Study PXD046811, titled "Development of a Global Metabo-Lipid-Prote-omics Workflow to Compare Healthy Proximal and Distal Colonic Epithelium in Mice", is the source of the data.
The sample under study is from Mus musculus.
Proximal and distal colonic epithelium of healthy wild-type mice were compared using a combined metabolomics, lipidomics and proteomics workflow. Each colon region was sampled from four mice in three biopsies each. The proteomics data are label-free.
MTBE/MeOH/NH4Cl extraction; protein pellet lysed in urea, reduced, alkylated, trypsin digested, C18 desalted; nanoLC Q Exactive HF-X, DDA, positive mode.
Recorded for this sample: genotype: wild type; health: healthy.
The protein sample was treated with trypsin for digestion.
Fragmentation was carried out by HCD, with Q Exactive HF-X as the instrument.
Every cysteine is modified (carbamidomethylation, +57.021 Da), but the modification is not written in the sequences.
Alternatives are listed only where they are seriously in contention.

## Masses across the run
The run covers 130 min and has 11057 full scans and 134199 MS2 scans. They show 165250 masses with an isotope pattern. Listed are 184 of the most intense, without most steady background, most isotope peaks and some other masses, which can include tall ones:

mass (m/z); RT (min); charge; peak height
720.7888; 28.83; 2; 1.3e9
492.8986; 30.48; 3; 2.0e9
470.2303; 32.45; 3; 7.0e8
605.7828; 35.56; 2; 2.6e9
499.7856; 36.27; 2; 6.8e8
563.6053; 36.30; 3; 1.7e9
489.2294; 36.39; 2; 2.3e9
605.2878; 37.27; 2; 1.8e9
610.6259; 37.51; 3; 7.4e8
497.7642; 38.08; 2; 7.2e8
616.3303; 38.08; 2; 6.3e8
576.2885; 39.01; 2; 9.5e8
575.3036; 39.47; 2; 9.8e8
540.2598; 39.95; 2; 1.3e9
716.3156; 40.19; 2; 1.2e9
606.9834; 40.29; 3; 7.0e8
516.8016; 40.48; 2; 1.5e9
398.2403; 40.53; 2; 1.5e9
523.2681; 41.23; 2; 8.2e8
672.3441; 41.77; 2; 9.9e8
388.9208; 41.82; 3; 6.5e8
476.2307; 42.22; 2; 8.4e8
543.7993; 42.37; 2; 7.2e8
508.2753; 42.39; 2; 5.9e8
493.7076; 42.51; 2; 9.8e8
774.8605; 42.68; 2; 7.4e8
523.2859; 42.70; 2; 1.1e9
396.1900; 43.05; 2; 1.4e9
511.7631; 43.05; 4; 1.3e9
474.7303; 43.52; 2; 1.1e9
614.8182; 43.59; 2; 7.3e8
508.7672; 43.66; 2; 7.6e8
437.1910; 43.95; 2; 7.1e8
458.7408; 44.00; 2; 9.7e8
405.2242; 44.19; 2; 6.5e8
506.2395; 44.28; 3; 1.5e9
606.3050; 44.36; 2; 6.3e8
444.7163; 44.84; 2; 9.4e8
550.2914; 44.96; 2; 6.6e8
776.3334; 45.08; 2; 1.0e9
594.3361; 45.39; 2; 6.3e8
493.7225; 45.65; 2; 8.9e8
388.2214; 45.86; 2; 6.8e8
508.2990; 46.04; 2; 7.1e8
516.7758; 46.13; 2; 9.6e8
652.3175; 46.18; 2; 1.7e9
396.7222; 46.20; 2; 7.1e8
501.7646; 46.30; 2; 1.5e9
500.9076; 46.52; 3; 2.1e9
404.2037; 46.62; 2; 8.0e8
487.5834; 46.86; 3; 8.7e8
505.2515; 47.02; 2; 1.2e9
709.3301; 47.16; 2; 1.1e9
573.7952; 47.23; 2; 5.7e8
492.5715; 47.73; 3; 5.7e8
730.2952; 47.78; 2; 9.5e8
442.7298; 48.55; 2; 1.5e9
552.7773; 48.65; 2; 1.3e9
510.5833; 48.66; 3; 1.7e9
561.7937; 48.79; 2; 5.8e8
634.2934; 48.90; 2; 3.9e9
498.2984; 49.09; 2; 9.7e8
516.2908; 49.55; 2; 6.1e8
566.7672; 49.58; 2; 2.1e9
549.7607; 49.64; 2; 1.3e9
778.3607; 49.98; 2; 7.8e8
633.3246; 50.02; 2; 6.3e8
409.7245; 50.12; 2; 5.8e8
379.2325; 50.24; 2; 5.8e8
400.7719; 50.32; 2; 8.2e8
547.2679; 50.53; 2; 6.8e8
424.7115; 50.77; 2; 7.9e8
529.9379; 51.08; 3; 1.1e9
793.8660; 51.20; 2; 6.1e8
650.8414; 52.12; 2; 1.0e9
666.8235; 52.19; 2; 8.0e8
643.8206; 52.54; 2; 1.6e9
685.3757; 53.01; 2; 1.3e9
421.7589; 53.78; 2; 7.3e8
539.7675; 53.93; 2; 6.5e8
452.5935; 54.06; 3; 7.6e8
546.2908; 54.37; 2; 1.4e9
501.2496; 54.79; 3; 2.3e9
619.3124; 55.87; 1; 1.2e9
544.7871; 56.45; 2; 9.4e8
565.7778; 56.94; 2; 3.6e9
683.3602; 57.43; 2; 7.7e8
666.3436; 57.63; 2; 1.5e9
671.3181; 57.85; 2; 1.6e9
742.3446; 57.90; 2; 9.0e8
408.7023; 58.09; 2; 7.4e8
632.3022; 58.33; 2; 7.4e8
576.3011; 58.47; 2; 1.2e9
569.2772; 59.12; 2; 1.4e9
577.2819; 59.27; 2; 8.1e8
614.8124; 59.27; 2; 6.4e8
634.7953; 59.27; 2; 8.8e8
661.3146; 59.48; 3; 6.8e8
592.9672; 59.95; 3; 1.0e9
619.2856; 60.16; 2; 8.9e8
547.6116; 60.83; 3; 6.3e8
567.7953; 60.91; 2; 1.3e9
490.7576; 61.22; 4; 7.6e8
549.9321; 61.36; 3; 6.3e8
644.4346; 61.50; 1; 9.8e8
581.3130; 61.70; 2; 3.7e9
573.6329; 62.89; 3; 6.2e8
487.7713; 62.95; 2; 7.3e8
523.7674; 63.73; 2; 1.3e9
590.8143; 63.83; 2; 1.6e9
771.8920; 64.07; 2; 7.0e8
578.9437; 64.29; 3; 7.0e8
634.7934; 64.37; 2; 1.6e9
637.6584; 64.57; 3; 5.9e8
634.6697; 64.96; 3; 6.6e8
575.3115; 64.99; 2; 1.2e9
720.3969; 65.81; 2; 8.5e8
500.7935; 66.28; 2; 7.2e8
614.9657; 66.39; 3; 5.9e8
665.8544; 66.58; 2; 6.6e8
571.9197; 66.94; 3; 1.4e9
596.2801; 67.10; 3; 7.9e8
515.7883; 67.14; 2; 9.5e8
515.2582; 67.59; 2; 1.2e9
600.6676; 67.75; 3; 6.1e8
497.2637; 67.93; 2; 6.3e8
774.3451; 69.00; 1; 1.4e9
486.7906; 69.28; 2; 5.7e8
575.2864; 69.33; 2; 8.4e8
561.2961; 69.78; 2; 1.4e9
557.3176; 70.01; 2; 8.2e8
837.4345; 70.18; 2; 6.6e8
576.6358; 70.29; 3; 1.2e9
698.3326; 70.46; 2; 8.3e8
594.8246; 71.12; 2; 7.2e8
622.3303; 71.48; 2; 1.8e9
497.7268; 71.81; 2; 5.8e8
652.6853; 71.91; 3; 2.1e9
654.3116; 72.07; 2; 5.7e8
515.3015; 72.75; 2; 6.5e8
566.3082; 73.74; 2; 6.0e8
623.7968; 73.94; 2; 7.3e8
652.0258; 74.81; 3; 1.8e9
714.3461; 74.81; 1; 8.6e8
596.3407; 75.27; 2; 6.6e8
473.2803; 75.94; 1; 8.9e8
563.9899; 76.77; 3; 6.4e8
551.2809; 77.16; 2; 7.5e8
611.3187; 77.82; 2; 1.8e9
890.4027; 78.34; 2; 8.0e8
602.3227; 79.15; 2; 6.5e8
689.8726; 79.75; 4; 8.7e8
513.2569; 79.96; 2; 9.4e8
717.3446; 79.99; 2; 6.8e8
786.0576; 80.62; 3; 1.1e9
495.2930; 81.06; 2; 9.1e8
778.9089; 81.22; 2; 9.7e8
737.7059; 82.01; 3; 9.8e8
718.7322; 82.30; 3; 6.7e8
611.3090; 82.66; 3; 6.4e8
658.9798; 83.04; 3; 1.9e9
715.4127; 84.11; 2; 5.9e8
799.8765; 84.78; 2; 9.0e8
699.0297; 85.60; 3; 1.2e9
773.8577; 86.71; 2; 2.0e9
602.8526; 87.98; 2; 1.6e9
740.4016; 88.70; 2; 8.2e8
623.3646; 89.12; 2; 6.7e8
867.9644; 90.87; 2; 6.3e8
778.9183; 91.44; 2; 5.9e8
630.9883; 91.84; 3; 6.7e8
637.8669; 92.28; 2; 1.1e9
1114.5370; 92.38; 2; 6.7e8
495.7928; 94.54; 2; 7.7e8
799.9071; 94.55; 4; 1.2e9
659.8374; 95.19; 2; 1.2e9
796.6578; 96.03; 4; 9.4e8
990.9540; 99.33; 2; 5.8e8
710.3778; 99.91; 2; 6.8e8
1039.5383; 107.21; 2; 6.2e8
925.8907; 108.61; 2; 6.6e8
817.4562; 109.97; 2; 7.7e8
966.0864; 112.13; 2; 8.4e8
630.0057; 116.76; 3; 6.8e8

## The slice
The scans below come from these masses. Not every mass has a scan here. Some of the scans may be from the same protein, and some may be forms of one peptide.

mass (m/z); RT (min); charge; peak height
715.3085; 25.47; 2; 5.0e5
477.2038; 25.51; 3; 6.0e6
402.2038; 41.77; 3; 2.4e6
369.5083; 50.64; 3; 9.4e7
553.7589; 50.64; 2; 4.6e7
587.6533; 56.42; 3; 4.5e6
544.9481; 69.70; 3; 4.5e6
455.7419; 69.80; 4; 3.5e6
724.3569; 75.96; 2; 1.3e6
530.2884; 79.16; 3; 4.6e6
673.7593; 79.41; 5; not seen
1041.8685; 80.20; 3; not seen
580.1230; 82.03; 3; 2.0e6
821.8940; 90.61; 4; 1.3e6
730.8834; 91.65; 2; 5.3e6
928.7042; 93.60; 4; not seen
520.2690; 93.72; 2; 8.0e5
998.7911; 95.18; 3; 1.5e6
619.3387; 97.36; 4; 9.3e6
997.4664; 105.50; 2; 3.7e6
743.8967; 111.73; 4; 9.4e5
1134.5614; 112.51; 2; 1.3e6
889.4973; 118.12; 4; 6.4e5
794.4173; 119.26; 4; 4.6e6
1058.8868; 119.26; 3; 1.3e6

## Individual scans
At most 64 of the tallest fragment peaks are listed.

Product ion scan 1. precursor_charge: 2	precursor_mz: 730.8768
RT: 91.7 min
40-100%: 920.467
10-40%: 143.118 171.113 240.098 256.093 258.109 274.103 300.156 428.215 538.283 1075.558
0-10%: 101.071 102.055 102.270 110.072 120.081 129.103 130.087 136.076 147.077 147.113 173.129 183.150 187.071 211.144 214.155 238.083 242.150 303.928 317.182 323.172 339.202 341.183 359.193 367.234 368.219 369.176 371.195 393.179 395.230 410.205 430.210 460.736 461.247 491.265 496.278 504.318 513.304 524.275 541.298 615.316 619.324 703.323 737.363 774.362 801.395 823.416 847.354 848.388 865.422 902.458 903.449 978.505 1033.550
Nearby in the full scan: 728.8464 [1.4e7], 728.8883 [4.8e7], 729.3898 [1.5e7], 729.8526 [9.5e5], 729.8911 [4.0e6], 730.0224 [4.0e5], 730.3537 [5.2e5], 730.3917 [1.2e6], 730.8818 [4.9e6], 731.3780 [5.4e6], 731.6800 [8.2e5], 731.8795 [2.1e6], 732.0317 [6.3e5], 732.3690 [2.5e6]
Call: GLEQIPGFQCLAK
Probability: 90%
Other possibilities: none
Assignments: [(101.071, "immonium Q"), (102.055, "immonium E"), (120.081, "immonium F"), (129.103, "y1-H2O"), (130.087, "y1-NH3"), (143.118, "a2"), (147.113, "y1"), (171.113, "b2"), (183.150, "internal-IP-CO"), (211.144, "internal-IP"), (214.155, "internal-QI-CO"), (240.098, "internal-EQ-H2O"), (242.150, "internal-QI"), (258.109, "internal-EQ"), (300.156, "b3"), (339.202, "internal-QIP"), (371.195, "internal-LEQ"), (410.205, "b4-H2O"), (428.215, "b4"), (430.210, "internal-PGFQ"), (460.736, "y8²⁺"), (491.265, "y4"), (513.304, "a5"), (524.275, "b5-NH3"), (541.298, "b5"), (619.324, "y5"), (703.323, "internal-PGFQCL"), (823.416, "y7"), (920.467, "y8"), (1033.550, "y9")]

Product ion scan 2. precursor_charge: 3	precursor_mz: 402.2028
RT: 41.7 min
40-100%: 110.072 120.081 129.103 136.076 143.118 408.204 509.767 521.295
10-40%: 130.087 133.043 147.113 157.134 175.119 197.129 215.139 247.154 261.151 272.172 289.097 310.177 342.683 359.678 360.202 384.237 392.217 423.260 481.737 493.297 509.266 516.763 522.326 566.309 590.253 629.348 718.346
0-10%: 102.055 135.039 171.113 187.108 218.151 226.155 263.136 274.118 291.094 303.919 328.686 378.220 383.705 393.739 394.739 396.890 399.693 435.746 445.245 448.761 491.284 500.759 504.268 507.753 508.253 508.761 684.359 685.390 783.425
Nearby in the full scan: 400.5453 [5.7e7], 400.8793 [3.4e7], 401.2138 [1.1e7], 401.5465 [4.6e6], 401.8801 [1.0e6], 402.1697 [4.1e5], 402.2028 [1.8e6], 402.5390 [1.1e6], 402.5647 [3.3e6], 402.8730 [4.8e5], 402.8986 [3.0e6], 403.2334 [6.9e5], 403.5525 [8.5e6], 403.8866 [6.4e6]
Call: ELFPKDDQGR
Probability: 99%
Other possibilities: none
Assignments: [(102.055, "a1"), (120.081, "immonium F"), (175.119, "y1"), (215.139, "a2"), (359.678, "y6²⁺"), (360.202, "y3"), (399.693, "y7-NH3²⁺"), (408.204, "y7²⁺"), (481.737, "y8²⁺"), (590.253, "y5"), (718.346, "y6")]
Another precursor seems to contribute: RLNHYVLYK (3+, m/z 402.57): y1 147.113, y2 310.177, b3 384.237, y3 423.260, b4 521.295, y4 522.326, b5 684.359, y5 685.390, b6 783.425

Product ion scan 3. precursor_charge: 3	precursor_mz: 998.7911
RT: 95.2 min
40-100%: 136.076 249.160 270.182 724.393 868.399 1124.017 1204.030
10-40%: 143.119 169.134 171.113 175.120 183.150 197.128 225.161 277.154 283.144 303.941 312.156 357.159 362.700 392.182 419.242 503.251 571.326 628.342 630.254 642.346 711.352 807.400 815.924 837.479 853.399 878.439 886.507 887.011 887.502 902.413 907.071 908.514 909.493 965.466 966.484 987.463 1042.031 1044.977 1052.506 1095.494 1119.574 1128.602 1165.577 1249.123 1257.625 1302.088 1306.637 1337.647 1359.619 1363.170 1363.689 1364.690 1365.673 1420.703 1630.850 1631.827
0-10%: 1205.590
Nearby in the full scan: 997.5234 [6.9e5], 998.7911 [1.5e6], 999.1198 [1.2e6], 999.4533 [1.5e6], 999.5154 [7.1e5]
Call: IYDPVCGTDGITYANECVLCFENRK
Probability: 90%
Other possibilities: none
Assignments: [(136.076, "immonium Y"), (249.160, "a2"), (277.154, "b2"), (312.156, "internal-DPV"), (357.159, "internal-PVC"), (392.182, "b3"), (630.254, "internal-PVCGTD"), (853.399, "y6"), (868.399, "y22³⁺"), (902.413, "y14²⁺"), (966.484, "y7"), (987.463, "y16²⁺"), (1044.977, "y17²⁺"), (1095.494, "y18²⁺"), (1124.017, "y19²⁺"), (1204.030, "y20²⁺"), (1302.088, "y22²⁺")]

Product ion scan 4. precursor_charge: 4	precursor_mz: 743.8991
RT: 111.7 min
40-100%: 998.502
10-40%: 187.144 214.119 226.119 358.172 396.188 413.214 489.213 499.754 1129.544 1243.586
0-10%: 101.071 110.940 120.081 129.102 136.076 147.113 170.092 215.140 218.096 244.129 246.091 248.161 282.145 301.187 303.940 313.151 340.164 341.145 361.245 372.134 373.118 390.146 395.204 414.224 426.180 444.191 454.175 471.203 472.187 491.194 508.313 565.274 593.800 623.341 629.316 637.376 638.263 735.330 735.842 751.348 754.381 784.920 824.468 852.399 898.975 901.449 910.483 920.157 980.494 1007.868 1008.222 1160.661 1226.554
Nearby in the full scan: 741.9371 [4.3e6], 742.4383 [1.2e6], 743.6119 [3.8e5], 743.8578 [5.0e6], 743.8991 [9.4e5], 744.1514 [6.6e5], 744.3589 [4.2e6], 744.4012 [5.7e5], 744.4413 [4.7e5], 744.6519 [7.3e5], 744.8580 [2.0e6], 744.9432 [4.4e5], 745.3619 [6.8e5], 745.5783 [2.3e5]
Call: TLTDLKLDYLDLYLIHW(diox)PQGLQPGK
Probability: 35%
Other possibilities: none
Assignments: [(101.071, "immonium Q"), (129.102, "y1-H2O"), (136.076, "immonium Y"), (147.113, "y1"), (187.144, "a2"), (215.140, "b2"), (301.187, "y3"), (784.920, "y13²⁺"), (824.468, "y8"), (898.975, "y15²⁺"), (920.157, "y23³⁺")]

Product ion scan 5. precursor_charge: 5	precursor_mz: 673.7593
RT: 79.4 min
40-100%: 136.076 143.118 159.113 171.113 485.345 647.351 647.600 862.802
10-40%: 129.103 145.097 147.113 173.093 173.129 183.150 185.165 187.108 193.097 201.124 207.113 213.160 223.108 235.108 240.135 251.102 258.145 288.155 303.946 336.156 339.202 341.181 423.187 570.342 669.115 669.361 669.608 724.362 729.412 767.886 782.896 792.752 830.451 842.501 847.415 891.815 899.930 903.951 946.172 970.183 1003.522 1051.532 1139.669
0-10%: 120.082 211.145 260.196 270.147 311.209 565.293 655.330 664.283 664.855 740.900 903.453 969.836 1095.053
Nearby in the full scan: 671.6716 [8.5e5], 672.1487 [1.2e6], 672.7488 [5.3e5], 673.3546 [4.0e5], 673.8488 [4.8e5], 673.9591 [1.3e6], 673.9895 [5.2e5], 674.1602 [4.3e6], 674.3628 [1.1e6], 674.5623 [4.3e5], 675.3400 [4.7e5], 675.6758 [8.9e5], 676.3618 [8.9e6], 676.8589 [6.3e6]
Call: GISVTAYSPLGSPDRPSAKPEDPSLLEDPKIK
Probability: 99%
Other possibilities: none
Assignments: [(129.103, "y1-H2O"), (136.076, "immonium Y"), (143.118, "a2"), (145.097, "internal-TA-CO"), (147.113, "y1"), (159.113, "internal-SV-CO"), (171.113, "b2"), (173.093, "internal-TA"), (173.129, "internal-IS-CO"), (183.150, "internal-PL-CO"), (187.108, "internal-SV"), (201.124, "internal-IS"), (207.113, "internal-AY-CO"), (211.145, "internal-PL"), (223.108, "internal-YS-CO"), (235.108, "internal-AY"), (240.135, "b3-H2O"), (251.102, "internal-YS"), (258.145, "b3"), (260.196, "y2"), (270.147, "internal-SVT-H2O"), (288.155, "internal-SVT"), (336.156, "internal-TAY"), (339.202, "b4-H2O"), (341.181, "internal-DPK"), (423.187, "internal-TAYS"), (485.345, "y4"), (570.342, "y10²⁺"), (655.330, "internal-PSLLED"), (729.412, "y6"), (740.900, "y13²⁺"), (792.752, "y22³⁺"), (830.451, "y23³⁺"), (842.501, "y7"), (862.802, "y24³⁺"), (891.815, "y25³⁺"), (946.172, "y26³⁺"), (969.836, "y27³⁺"), (1003.522, "y28³⁺"), (1139.669, "y10")]

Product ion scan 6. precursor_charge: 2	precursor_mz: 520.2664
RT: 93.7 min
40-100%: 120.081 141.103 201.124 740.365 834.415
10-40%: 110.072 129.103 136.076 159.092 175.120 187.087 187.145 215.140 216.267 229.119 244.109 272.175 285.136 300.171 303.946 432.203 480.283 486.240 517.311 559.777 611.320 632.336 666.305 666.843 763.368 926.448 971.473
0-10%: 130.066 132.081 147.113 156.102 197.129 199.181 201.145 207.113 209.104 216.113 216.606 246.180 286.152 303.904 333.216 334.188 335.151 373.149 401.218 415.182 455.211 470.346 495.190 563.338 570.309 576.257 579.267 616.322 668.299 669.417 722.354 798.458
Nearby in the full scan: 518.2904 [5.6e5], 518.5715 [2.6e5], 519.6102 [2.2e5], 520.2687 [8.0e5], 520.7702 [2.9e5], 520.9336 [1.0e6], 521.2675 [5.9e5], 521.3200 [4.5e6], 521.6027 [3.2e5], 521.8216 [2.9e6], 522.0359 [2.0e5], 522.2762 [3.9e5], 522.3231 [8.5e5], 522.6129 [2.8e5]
Call: LWEMFSVK
Probability: 99%
Other possibilities: none
Assignments: [(120.081, "immonium F"), (129.103, "y1-H2O"), (147.113, "y1"), (159.092, "immonium W"), (246.180, "y2"), (272.175, "a2"), (300.171, "b2"), (333.216, "y3"), (401.218, "a3"), (455.211, "y7-NH3²⁺"), (480.283, "y4"), (495.190, "internal-EMFS"), (611.320, "y5"), (722.354, "y6-H2O"), (740.365, "y6"), (926.448, "y7")]

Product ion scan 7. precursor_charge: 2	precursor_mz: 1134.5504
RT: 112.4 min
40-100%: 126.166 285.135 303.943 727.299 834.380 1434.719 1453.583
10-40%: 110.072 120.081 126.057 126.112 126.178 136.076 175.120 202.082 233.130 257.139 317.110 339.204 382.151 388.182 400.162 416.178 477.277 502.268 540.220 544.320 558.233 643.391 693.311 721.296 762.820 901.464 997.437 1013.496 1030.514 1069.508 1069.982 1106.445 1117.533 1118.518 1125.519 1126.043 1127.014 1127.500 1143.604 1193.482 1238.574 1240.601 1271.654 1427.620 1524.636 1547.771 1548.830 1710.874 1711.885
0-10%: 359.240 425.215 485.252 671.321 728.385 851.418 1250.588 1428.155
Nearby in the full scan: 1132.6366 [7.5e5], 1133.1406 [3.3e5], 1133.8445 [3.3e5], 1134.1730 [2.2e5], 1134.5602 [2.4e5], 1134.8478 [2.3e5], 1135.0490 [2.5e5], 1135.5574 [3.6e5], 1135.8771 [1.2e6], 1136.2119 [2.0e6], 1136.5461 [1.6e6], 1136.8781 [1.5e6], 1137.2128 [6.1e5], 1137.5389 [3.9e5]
Call: HFDSAYLYQIEEEVGQAIR
Probability: 99%
Other possibilities: none
Assignments: [(110.072, "immonium H"), (120.081, "immonium F"), (136.076, "immonium Y"), (175.120, "y1"), (257.139, "a2"), (285.135, "b2"), (359.240, "y3"), (382.151, "b3-H2O"), (400.162, "b3"), (540.220, "b5-H2O"), (544.320, "y5"), (558.233, "b5"), (643.391, "y6"), (721.296, "b6"), (834.380, "b7"), (901.464, "y8"), (997.437, "b8"), (1013.496, "y9-NH3"), (1030.514, "y9"), (1125.519, "b9"), (1126.043, "prec-NH3²⁺"), (1143.604, "y10"), (1238.574, "b10"), (1271.654, "y11"), (1434.719, "y12"), (1710.874, "y14"), (1711.885, "y14 iso1")]

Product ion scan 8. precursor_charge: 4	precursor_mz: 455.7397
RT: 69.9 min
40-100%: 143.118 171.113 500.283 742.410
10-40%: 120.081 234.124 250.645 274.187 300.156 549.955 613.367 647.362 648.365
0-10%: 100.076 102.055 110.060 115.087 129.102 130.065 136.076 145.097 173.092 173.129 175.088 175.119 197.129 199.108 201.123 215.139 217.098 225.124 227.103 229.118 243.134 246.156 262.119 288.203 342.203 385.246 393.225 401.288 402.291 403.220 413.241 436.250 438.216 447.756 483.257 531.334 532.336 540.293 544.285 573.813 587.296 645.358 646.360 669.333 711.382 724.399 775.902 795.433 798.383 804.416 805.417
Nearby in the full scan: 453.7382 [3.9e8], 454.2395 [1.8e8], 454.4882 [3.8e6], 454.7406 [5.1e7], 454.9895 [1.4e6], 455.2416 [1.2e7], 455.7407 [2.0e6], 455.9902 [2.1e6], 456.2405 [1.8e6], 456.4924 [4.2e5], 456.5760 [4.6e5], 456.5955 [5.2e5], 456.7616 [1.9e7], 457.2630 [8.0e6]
Call: ATPEERPKLEEFFAR
Probability: 90%
Other possibilities: none
Assignments: [(102.055, "immonium E"), (120.081, "immonium F"), (145.097, "a2"), (173.092, "b2"), (175.119, "y1"), (246.156, "y2"), (393.225, "y3"), (540.293, "y4"), (549.955, "y13³⁺"), (669.333, "y5"), (711.382, "y11²⁺"), (775.902, "y12²⁺"), (798.383, "y6")]

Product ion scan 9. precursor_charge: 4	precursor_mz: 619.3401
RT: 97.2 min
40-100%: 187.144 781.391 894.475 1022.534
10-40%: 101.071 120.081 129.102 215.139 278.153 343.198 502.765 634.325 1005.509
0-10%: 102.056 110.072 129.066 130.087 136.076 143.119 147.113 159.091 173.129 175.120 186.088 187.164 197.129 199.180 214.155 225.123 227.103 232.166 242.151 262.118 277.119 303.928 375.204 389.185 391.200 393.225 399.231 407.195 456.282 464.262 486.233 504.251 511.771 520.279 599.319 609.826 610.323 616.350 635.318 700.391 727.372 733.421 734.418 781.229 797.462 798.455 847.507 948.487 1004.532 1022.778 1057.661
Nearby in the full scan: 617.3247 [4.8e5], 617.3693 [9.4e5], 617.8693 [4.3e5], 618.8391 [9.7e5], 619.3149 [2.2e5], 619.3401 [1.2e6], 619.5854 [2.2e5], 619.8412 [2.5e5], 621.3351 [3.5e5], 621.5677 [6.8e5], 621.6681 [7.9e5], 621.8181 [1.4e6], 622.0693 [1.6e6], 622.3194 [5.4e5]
Call: unidentified

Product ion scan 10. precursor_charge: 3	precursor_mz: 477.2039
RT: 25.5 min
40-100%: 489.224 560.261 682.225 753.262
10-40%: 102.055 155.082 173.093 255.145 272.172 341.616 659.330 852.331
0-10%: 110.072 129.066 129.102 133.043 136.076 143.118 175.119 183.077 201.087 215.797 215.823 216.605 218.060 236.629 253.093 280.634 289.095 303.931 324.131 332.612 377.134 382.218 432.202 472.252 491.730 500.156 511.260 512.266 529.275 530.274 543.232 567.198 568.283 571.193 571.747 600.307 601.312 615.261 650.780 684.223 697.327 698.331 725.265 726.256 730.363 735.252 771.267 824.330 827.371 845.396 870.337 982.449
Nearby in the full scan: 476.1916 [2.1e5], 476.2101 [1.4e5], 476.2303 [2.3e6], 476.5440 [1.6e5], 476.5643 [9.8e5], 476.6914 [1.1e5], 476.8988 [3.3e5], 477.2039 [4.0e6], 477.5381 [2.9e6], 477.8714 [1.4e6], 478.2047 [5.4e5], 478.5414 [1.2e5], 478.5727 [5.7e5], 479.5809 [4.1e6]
Call: EASCHDAVAGCPR
Probability: 99%
Other possibilities: none
Assignments: [(102.055, "a1"), (110.072, "immonium H"), (129.066, "internal-AG"), (133.043, "immonium C(cam)"), (173.093, "a2"), (175.119, "y1"), (183.077, "b2-H2O"), (201.087, "b2"), (216.605, "y3²⁺"), (218.060, "internal-GC"), (253.093, "internal-HD"), (255.145, "y2-NH3"), (272.172, "y2"), (280.634, "y5²⁺"), (289.095, "internal-AGC"), (324.131, "internal-HDA"), (341.616, "b6-H2O²⁺"), (377.134, "b7-H2O²⁺"), (432.202, "y3"), (489.224, "y4"), (491.730, "y9²⁺"), (500.156, "internal-SCHD"), (543.232, "y5-NH3"), (560.261, "y5"), (567.198, "b5-H2O"), (571.747, "y10²⁺"), (615.261, "y11²⁺"), (650.780, "y12²⁺"), (659.330, "y6"), (682.225, "b6-H2O"), (730.363, "y7"), (753.262, "b7-H2O"), (771.267, "b7"), (845.396, "y8"), (852.331, "b8-H2O"), (870.337, "b8"), (982.449, "y9")]
Another precursor seems to contribute: RGPAEGEEAGPAER (3+, m/z 475.90): b4 382.218, y4 472.252, b5 511.260, y5 529.275, b6 568.283, y6 600.307, b7 697.327

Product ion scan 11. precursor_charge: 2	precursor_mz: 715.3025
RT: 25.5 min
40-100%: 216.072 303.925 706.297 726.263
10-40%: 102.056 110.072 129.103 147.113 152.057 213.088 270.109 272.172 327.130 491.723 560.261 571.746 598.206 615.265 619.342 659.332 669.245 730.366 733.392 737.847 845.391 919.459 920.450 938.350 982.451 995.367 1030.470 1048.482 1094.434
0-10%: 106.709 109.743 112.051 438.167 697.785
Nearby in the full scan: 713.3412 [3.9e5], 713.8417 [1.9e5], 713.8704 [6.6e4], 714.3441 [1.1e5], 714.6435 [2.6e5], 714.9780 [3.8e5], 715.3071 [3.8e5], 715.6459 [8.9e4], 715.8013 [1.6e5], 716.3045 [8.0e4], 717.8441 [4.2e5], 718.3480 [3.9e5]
Same neutral mass as scan 10, at another charge and at about the same time. Recurring here: scan 10's y5, y6, y7, y8, y9, y9²⁺, y10²⁺ and y11²⁺.
Call: EASCHDAVAGCPR
Probability: 99%
Other possibilities: none
Assignments: [(102.056, "a1"), (110.072, "immonium H"), (270.109, "b3-H2O"), (272.172, "y2"), (491.723, "y9²⁺"), (560.261, "y5"), (571.746, "y10²⁺"), (615.265, "y11²⁺"), (659.332, "y6"), (706.297, "prec-H2O²⁺"), (730.366, "y7"), (845.391, "y8"), (982.451, "y9")]

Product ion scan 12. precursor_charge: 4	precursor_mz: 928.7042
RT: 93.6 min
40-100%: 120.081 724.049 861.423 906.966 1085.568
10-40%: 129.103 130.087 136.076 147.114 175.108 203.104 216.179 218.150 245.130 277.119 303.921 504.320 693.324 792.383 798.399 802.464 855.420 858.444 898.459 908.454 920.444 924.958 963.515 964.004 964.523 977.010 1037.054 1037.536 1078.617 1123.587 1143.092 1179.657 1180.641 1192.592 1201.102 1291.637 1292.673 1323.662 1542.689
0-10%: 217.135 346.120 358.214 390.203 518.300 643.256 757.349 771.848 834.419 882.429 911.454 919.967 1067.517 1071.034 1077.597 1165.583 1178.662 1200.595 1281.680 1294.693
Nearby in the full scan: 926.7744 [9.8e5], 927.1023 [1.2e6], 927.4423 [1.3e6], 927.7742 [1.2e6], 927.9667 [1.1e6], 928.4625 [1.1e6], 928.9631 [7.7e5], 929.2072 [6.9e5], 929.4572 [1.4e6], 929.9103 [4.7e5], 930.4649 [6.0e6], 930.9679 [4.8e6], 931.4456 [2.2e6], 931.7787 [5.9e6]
Call: ANCPHIVQFGSTDDPFLPWKEQQEVADRLDAK
Probability: 90%
Other possibilities: none
Assignments: [(120.081, "immonium F"), (129.103, "y1-H2O"), (130.087, "y1-NH3"), (147.114, "y1"), (217.135, "internal-PF-CO"), (218.150, "y2"), (245.130, "internal-PF"), (346.120, "b3"), (358.214, "internal-PFL"), (693.324, "b6"), (724.049, "y18³⁺"), (771.848, "b14²⁺"), (792.383, "b7"), (834.419, "y21³⁺"), (858.444, "y14²⁺"), (882.429, "y23³⁺"), (898.459, "y15-NH3²⁺"), (906.966, "y15²⁺"), (920.444, "b8"), (963.515, "y16²⁺"), (1037.054, "y17²⁺"), (1067.517, "b9"), (1085.568, "y18²⁺"), (1143.092, "y19²⁺"), (1200.595, "y20²⁺"), (1201.102, "y20²⁺ iso1"), (1542.689, "b14")]

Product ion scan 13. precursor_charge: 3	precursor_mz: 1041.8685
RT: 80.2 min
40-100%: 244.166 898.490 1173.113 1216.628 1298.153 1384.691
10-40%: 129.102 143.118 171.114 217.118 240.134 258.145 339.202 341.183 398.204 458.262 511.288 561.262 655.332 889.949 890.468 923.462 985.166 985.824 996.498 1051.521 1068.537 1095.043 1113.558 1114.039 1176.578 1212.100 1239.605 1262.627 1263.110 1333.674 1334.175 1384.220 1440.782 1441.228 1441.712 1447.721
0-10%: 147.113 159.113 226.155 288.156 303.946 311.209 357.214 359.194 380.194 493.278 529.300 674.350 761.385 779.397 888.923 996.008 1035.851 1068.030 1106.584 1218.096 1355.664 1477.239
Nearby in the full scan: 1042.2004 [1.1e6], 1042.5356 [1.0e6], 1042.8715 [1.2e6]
Against scan 5, this peptide measures about 241.18 Da lighter. Recurring here: that scan's b2, b3 and y1. Moved by the same mass: scan 5's y4 to 244.166 (y2 here), y10 to 898.490 (y8 here).
Call: GISVTAYSPLGSPDRPSAKPEDPSLLEDPK
Probability: 90%
Other possibilities: none
Assignments: [(129.102, "y1-H2O"), (143.118, "a2"), (147.113, "y1"), (171.114, "b2"), (226.155, "y2-H2O"), (240.134, "b3-H2O"), (244.166, "y2"), (258.145, "b3"), (288.156, "internal-SVT"), (339.202, "b4-H2O"), (341.183, "y3-H2O"), (357.214, "b4"), (359.194, "y3"), (458.262, "b5"), (511.288, "b6-H2O"), (529.300, "b6"), (655.332, "internal-PSLLED"), (674.350, "b7-H2O"), (761.385, "b8-H2O"), (779.397, "b8"), (898.490, "y8"), (985.166, "y28³⁺"), (996.008, "y18²⁺"), (996.498, "y9-NH3"), (1068.030, "y20²⁺"), (1068.537, "y20²⁺ iso1"), (1113.558, "b22²⁺"), (1173.113, "y22²⁺"), (1216.628, "y23²⁺"), (1239.605, "y11"), (1298.153, "y24²⁺"), (1333.674, "y25²⁺"), (1334.175, "y25²⁺ iso1"), (1477.239, "y28²⁺")]

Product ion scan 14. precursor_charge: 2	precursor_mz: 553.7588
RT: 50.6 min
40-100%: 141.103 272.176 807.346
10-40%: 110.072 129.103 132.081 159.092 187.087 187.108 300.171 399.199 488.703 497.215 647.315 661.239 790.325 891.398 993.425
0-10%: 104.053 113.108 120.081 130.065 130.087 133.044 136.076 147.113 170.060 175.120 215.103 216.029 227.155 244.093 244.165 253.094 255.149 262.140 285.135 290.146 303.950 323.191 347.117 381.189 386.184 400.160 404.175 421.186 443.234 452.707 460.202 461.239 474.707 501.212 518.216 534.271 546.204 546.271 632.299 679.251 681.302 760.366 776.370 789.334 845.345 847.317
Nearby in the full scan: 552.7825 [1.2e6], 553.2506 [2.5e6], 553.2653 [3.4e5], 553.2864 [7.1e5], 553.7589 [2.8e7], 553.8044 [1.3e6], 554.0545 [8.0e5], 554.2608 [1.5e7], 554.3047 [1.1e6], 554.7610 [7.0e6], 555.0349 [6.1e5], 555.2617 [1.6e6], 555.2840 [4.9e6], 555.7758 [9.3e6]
Call: LWCTFHDK
Probability: 99%
Other possibilities: none
Assignments: [(110.072, "immonium H"), (120.081, "immonium F"), (129.103, "y1-H2O"), (130.087, "y1-NH3"), (133.044, "immonium C(cam)"), (147.113, "y1"), (159.092, "immonium W"), (253.094, "internal-HD"), (262.140, "y2"), (272.176, "a2"), (285.135, "internal-FH"), (300.171, "b2"), (347.117, "internal-WC"), (381.189, "y3-H2O"), (386.184, "internal-TFH"), (399.199, "y3"), (400.160, "internal-FHD"), (404.175, "y6²⁺"), (460.202, "b3"), (488.703, "y7-NH3²⁺"), (497.215, "y7²⁺"), (501.212, "internal-TFHD"), (546.271, "y4"), (647.315, "y5"), (789.334, "y6-H2O"), (790.325, "y6-NH3"), (807.346, "y6"), (993.425, "y7")]
Another precursor seems to contribute: DVDQNLMDR (2+, m/z 553.25): y1 175.120, b2 215.103, y2 290.146, y3 421.186, y4 534.271, y6 776.370, y7 891.398

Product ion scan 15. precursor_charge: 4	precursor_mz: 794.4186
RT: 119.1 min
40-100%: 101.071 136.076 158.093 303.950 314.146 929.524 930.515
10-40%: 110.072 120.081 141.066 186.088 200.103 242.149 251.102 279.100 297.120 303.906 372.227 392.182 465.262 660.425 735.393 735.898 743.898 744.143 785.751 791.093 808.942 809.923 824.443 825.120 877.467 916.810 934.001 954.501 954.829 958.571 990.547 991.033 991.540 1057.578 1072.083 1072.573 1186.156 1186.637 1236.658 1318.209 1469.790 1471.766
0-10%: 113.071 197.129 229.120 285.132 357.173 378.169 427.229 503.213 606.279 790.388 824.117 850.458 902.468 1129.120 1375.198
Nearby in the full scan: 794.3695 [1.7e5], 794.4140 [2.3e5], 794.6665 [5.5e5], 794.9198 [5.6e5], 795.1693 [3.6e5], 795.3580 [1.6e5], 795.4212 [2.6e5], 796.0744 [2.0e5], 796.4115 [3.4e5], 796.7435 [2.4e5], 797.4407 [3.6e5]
Call: NAQLDYVDLYIIHFPMALQPGDKLFPR
Probability: 99%
Other possibilities: none
Assignments: [(101.071, "immonium Q"), (110.072, "immonium H"), (120.081, "immonium F"), (136.076, "immonium Y"), (158.093, "a2"), (186.088, "b2"), (200.103, "internal-AQ"), (229.120, "internal-LD"), (242.149, "internal-QL"), (251.102, "internal-DY-CO"), (279.100, "internal-DY"), (285.132, "internal-HF"), (297.120, "b3-NH3"), (314.146, "b3"), (378.169, "internal-DYV"), (392.182, "internal-LDY"), (427.229, "b4"), (465.262, "y8²⁺"), (660.425, "y5"), (735.393, "y13²⁺"), (735.898, "y13²⁺ iso1"), (791.093, "y20³⁺"), (808.942, "y14²⁺"), (824.117, "y21³⁺"), (877.467, "y15²⁺"), (916.810, "y23³⁺"), (929.524, "y8"), (934.001, "y16²⁺"), (954.501, "y24³⁺"), (954.829, "y24³⁺ iso1"), (990.547, "y17²⁺"), (1057.578, "y9"), (1072.083, "y18²⁺"), (1186.156, "y20²⁺"), (1469.790, "y13")]

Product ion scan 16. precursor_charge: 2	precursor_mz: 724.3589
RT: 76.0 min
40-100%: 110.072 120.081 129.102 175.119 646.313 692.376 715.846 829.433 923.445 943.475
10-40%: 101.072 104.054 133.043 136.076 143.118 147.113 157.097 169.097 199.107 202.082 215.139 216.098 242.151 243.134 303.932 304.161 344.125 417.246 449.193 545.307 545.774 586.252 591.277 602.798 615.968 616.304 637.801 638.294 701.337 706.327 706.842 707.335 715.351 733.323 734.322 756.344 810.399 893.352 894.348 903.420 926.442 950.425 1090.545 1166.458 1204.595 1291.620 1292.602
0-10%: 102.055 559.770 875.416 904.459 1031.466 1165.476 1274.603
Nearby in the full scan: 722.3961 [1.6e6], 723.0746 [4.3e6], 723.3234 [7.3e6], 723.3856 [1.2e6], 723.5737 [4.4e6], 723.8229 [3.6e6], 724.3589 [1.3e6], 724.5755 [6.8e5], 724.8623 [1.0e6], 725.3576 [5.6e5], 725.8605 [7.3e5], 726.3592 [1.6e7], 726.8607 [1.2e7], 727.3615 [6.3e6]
Call: GVSNFNHFQIER
Probability: 99%
Other possibilities: none
Assignments: [(101.072, "immonium Q"), (102.055, "immonium E"), (110.072, "immonium H"), (120.081, "immonium F"), (129.102, "a2"), (157.097, "b2"), (175.119, "y1"), (202.082, "internal-SN"), (215.139, "internal-IE-CO"), (242.151, "internal-QI"), (243.134, "internal-IE"), (304.161, "y2"), (417.246, "y3"), (545.307, "y4"), (545.774, "y8²⁺"), (602.798, "y9²⁺"), (637.801, "y10-NH3²⁺"), (646.313, "y10²⁺"), (692.376, "y5"), (715.351, "prec-H2O²⁺"), (715.846, "prec-NH3²⁺"), (756.344, "b7"), (829.433, "y6"), (875.416, "a8"), (903.420, "b8"), (926.442, "y7-NH3"), (943.475, "y7"), (1031.466, "b9"), (1090.545, "y8"), (1204.595, "y9"), (1274.603, "y10-NH3"), (1291.620, "y10")]

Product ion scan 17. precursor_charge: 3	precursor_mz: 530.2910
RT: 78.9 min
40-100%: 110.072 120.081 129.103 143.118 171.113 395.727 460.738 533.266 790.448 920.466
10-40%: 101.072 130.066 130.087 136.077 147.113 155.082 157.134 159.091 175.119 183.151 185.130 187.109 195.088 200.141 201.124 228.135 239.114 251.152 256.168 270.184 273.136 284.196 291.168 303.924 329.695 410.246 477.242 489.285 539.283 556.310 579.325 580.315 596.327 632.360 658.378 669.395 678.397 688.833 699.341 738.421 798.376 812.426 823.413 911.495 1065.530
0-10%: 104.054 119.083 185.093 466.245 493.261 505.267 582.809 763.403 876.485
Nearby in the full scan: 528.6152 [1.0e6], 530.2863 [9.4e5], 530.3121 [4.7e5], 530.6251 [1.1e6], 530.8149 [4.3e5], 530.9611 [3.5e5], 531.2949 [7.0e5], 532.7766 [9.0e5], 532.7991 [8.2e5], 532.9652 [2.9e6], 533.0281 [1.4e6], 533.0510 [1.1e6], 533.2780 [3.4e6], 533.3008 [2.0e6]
Compared with scan 1, the neutral mass is about 128.11 Da heavier. The peaks in common include that scan's y1, y7, y8 and y8²⁺. Moved by the same mass: scan 1's b5 to 669.395 (b6 here).
Call: KGLEQIPGFQCLAK
Probability: 90%
Other possibilities: none
Assignments: [(101.072, "immonium Q"), (120.081, "immonium F"), (129.103, "y1-H2O"), (130.087, "y1-NH3"), (147.113, "y1"), (200.141, "y2-H2O"), (201.124, "y2-NH3"), (460.738, "y8²⁺"), (539.283, "b5-NH3"), (556.310, "b5"), (669.395, "b6"), (823.413, "y7"), (920.466, "y8")]

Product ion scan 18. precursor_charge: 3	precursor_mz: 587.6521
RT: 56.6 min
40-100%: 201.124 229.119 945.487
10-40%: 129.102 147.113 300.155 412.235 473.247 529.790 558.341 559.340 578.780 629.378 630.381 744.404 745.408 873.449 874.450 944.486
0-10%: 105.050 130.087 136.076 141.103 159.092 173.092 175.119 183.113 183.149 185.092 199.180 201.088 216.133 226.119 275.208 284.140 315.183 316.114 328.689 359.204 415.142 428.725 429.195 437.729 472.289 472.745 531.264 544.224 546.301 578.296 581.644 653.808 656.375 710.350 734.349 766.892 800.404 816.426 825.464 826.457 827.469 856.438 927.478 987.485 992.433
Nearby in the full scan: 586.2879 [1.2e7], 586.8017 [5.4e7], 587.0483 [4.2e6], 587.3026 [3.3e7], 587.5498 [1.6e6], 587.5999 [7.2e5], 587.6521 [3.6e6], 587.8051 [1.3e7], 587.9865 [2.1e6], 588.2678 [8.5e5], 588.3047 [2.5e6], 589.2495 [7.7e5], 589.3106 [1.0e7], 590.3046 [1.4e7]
Call: KVIIWKEENGTWEK selected as M+1
Probability: 90%
Other possibilities: none
Assignments: [(129.102, "y1-H2O"), (130.087, "y1-NH3"), (147.113, "y1"), (159.092, "immonium W"), (581.644, "prec-NH3³⁺"), (653.808, "y10²⁺"), (710.350, "y11²⁺"), (734.349, "y6"), (766.892, "y12²⁺"), (816.426, "y13²⁺"), (992.433, "y8")]

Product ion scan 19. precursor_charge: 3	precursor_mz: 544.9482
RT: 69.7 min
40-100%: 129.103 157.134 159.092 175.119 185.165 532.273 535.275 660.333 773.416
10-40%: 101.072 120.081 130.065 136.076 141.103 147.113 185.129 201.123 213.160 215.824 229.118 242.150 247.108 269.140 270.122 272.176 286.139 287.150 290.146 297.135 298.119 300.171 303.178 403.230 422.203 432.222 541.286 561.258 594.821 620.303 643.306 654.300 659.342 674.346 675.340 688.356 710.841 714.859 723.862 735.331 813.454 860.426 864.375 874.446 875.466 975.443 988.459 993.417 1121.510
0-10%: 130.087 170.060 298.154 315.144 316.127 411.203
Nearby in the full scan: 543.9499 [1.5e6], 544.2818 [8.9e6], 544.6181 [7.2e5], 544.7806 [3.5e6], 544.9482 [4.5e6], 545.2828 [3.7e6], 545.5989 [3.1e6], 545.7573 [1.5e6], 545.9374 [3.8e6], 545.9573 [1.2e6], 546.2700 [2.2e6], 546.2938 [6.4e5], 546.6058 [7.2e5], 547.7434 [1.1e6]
Call: VIIWKEEN(deam)GTWEK
Probability: 99%
Other possibilities: none
Assignments: [(129.103, "y1-H2O"), (130.087, "y1-NH3"), (147.113, "y1"), (159.092, "immonium W"), (185.165, "a2"), (213.160, "b2"), (561.258, "y9²⁺"), (620.303, "y5"), (654.300, "y10²⁺"), (710.841, "y11²⁺"), (735.331, "y6"), (864.375, "y7"), (993.417, "y8"), (1121.510, "y9")]

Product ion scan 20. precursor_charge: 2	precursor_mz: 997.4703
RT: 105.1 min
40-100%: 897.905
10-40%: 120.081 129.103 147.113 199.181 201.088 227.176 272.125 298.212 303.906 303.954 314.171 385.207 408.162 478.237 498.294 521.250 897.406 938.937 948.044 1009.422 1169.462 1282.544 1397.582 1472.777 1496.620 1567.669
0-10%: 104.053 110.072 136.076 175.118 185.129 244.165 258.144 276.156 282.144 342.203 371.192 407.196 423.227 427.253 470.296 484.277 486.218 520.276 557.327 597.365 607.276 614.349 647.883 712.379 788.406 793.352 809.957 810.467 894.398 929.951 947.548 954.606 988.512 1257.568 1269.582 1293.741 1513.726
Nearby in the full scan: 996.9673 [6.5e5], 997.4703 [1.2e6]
Call: LLAEAVDLCDTWEAMEK
Probability: 99%
Other possibilities: none
Assignments: [(104.053, "immonium M"), (129.103, "y1-H2O"), (147.113, "y1"), (199.181, "a2"), (227.176, "b2"), (258.144, "y2-H2O"), (272.125, "internal-AEA"), (276.156, "y2"), (298.212, "b3"), (314.171, "internal-LAE"), (371.192, "internal-AEAV"), (385.207, "internal-LAEA"), (407.196, "y3"), (427.253, "b4"), (470.296, "a5"), (478.237, "y4"), (498.294, "b5"), (597.365, "b6"), (607.276, "y5"), (712.379, "b7"), (793.352, "y6"), (894.398, "y7"), (1009.422, "y8"), (1169.462, "y9"), (1282.544, "y10"), (1397.582, "y11"), (1496.620, "y12"), (1567.669, "y13")]

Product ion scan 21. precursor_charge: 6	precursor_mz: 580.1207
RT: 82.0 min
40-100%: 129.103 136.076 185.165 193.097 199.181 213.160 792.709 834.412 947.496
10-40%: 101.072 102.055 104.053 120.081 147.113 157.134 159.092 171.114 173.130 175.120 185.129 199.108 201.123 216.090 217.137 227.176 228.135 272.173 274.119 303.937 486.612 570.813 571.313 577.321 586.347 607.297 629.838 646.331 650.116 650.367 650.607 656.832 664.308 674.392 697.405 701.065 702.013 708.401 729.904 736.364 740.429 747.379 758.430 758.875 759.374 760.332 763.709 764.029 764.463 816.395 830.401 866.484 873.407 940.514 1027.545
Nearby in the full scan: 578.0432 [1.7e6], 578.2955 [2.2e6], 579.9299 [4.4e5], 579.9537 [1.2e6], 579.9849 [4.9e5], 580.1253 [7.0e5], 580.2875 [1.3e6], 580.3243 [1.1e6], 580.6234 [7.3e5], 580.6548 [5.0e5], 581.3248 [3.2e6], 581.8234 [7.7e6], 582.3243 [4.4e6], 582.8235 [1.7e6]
Call: not identified

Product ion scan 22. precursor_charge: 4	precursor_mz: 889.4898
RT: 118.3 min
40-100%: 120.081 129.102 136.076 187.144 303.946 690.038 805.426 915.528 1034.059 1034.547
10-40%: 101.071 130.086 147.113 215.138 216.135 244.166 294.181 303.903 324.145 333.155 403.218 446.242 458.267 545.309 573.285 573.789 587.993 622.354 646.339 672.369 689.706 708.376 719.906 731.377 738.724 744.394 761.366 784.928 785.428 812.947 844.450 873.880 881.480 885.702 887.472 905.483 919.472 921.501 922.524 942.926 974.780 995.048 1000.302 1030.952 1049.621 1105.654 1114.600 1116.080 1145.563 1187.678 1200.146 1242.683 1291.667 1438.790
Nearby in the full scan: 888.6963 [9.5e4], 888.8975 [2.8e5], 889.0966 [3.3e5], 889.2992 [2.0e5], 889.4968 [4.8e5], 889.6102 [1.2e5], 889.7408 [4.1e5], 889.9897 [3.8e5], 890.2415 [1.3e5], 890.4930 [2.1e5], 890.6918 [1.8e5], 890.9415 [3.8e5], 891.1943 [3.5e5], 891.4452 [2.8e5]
Call: TLTDLKLDYLDLYLIHWPQGLQPGKELFPK
Probability: 90%
Other possibilities: none
Assignments: [(101.071, "immonium Q"), (120.081, "immonium F"), (129.102, "y1-H2O"), (130.086, "y1-NH3"), (136.076, "immonium Y"), (147.113, "y1"), (187.144, "a2"), (215.138, "b2"), (244.166, "y2"), (458.267, "y8²⁺"), (587.993, "y15³⁺"), (646.339, "b11²⁺"), (672.369, "internal-PGKELF"), (719.906, "y13²⁺"), (738.724, "b18³⁺"), (812.947, "y14²⁺"), (881.480, "y15²⁺"), (915.528, "y8"), (1200.146, "b20²⁺"), (1291.667, "b11"), (1438.790, "y13")]

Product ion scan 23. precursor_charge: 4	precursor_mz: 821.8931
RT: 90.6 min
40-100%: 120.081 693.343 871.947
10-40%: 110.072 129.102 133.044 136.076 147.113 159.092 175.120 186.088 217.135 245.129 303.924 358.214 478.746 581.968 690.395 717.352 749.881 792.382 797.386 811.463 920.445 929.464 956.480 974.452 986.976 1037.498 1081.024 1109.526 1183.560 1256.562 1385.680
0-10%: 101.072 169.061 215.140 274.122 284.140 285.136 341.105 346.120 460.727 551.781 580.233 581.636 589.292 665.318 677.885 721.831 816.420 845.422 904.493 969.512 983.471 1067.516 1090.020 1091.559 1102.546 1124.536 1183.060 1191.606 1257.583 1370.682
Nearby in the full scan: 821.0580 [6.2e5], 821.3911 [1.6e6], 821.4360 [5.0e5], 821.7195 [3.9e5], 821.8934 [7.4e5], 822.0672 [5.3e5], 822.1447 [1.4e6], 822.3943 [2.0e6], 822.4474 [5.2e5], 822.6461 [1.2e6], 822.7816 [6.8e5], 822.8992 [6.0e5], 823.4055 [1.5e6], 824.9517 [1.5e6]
Against scan 12, the neutral mass is about 427.24 Da lighter. Recurring here: scan 12's b3, b7, b8 and b9. Shifted by that mass, divided by the ion's charge: that scan's y15²⁺ to 693.343 (y11²⁺ here), y16²⁺ to 749.881 (y12²⁺ here), y18²⁺ to 871.947 (y14²⁺ here), y18³⁺ to 581.636 (y14³⁺ here), y19²⁺ to 929.464 (y15²⁺ here).
Call: ANCPHIVQFGSTDDPFLPWKEQQEVADR
Probability: 99%
Other possibilities: none
Assignments: [(101.072, "immonium Q"), (110.072, "immonium H"), (120.081, "immonium F"), (133.044, "immonium C(cam)"), (159.092, "immonium W"), (169.061, "b2-NH3"), (175.120, "y1"), (186.088, "b2"), (217.135, "internal-PF-CO"), (245.129, "internal-PF"), (284.140, "internal-PW"), (346.120, "b3"), (358.214, "internal-PFL"), (460.727, "b8²⁺"), (551.781, "y9²⁺"), (580.233, "b5"), (581.636, "y14³⁺"), (581.968, "y14³⁺ iso1"), (589.292, "y5"), (693.343, "y11²⁺"), (717.352, "y6"), (749.881, "y12²⁺"), (792.382, "b7"), (845.422, "y7"), (871.947, "y14²⁺"), (920.445, "b8"), (929.464, "y15²⁺"), (974.452, "y8"), (986.976, "y16²⁺"), (1037.498, "y17²⁺"), (1067.516, "b9"), (1081.024, "y18²⁺"), (1102.546, "y9"), (1109.526, "y19²⁺"), (1124.536, "b10"), (1183.060, "y20²⁺"), (1183.560, "y20²⁺ iso1"), (1385.680, "y11")]

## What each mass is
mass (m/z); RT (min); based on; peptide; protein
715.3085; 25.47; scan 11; EASCHDAVAGCPR; Spink1
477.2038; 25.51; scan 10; EASCHDAVAGCPR; Spink1
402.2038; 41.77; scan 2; ELFPKDDQGR; Akr1b8
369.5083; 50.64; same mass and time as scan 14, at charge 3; LWCTFHDK; Akr1b1
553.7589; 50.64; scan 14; LWCTFHDK; Akr1b1
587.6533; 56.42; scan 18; KVIIWKEENGTWEK selected as M+1; Sec13
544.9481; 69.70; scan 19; VIIWKEEN(deam)GTWEK; Sec13
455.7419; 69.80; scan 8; ATPEERPKLEEFFAR; G6pdx
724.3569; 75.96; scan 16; GVSNFNHFQIER; Akr1b8
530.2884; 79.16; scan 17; KGLEQIPGFQCLAK; Rbbp9
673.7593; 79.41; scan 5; GISVTAYSPLGSPDRPSAKPEDPSLLEDPKIK; Akr1b8
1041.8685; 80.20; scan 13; GISVTAYSPLGSPDRPSAKPEDPSLLEDPK; Akr1b8
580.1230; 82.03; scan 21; unassigned; -
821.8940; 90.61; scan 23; ANCPHIVQFGSTDDPFLPWKEQQEVADR; Rbbp9
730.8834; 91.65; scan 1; GLEQIPGFQCLAK; Rbbp9
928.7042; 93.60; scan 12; ANCPHIVQFGSTDDPFLPWKEQQEVADRLDAK; Rbbp9
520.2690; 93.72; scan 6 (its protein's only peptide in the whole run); LWEMFSVK; Kctd12b (rests on one peptide)
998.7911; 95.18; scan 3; IYDPVCGTDGITYANECVLCFENRK; Spink1
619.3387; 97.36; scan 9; unassigned; -
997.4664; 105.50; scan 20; LLAEAVDLCDTWEAMEK; Akr1c14
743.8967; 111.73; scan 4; TLTDLKLDYLDLYLIHW(diox)PQGLQPGK (only a guess); Akr1b8, if the peptide is right
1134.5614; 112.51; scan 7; HFDSAYLYQIEEEVGQAIR; Akr1c14
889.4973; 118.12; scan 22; TLTDLKLDYLDLYLIHWPQGLQPGKELFPK; Akr1b8
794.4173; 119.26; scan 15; NAQLDYVDLYIIHFPMALQPGDKLFPR; Akr1c14
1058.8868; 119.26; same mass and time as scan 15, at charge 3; NAQLDYVDLYIIHFPMALQPGDKLFPR; Akr1c14

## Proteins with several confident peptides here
- Scans 1, 12, 17 and 23: 4 peptides of Serine hydrolase RBBP9 (Rbbp9, O88851). These scans cover residues 29-42 and 125-156 of its 186 residues.
- Scans 2, 5, 13, 16 and 22: 5 peptides of Aldose reductase-related protein 2 (Akr1b8, P45377). These scans cover residues 96-130, 158-169 and 204-235 of its 316 residues. Scan 4 may belong here too.
- Scans 3, 10 and 11: 2 peptides of Serine protease inhibitor Kazal-type 1 (Spink1, P09036). These scans cover residues 30-67 of its 80 residues.
- Scans 7, 15 and 20: 3 peptides of 3-alpha-hydroxysteroid dehydrogenase type 1 (Akr1c14, Q91WT7). These scans cover residues 48-66, 105-131 and 137-153 of its 323 residues.
- Scans 18 and 19: 2 peptides of Protein SEC13 homolog (Sec13, Q9D1M0). These scans cover residues 82-95 of its 322 residues.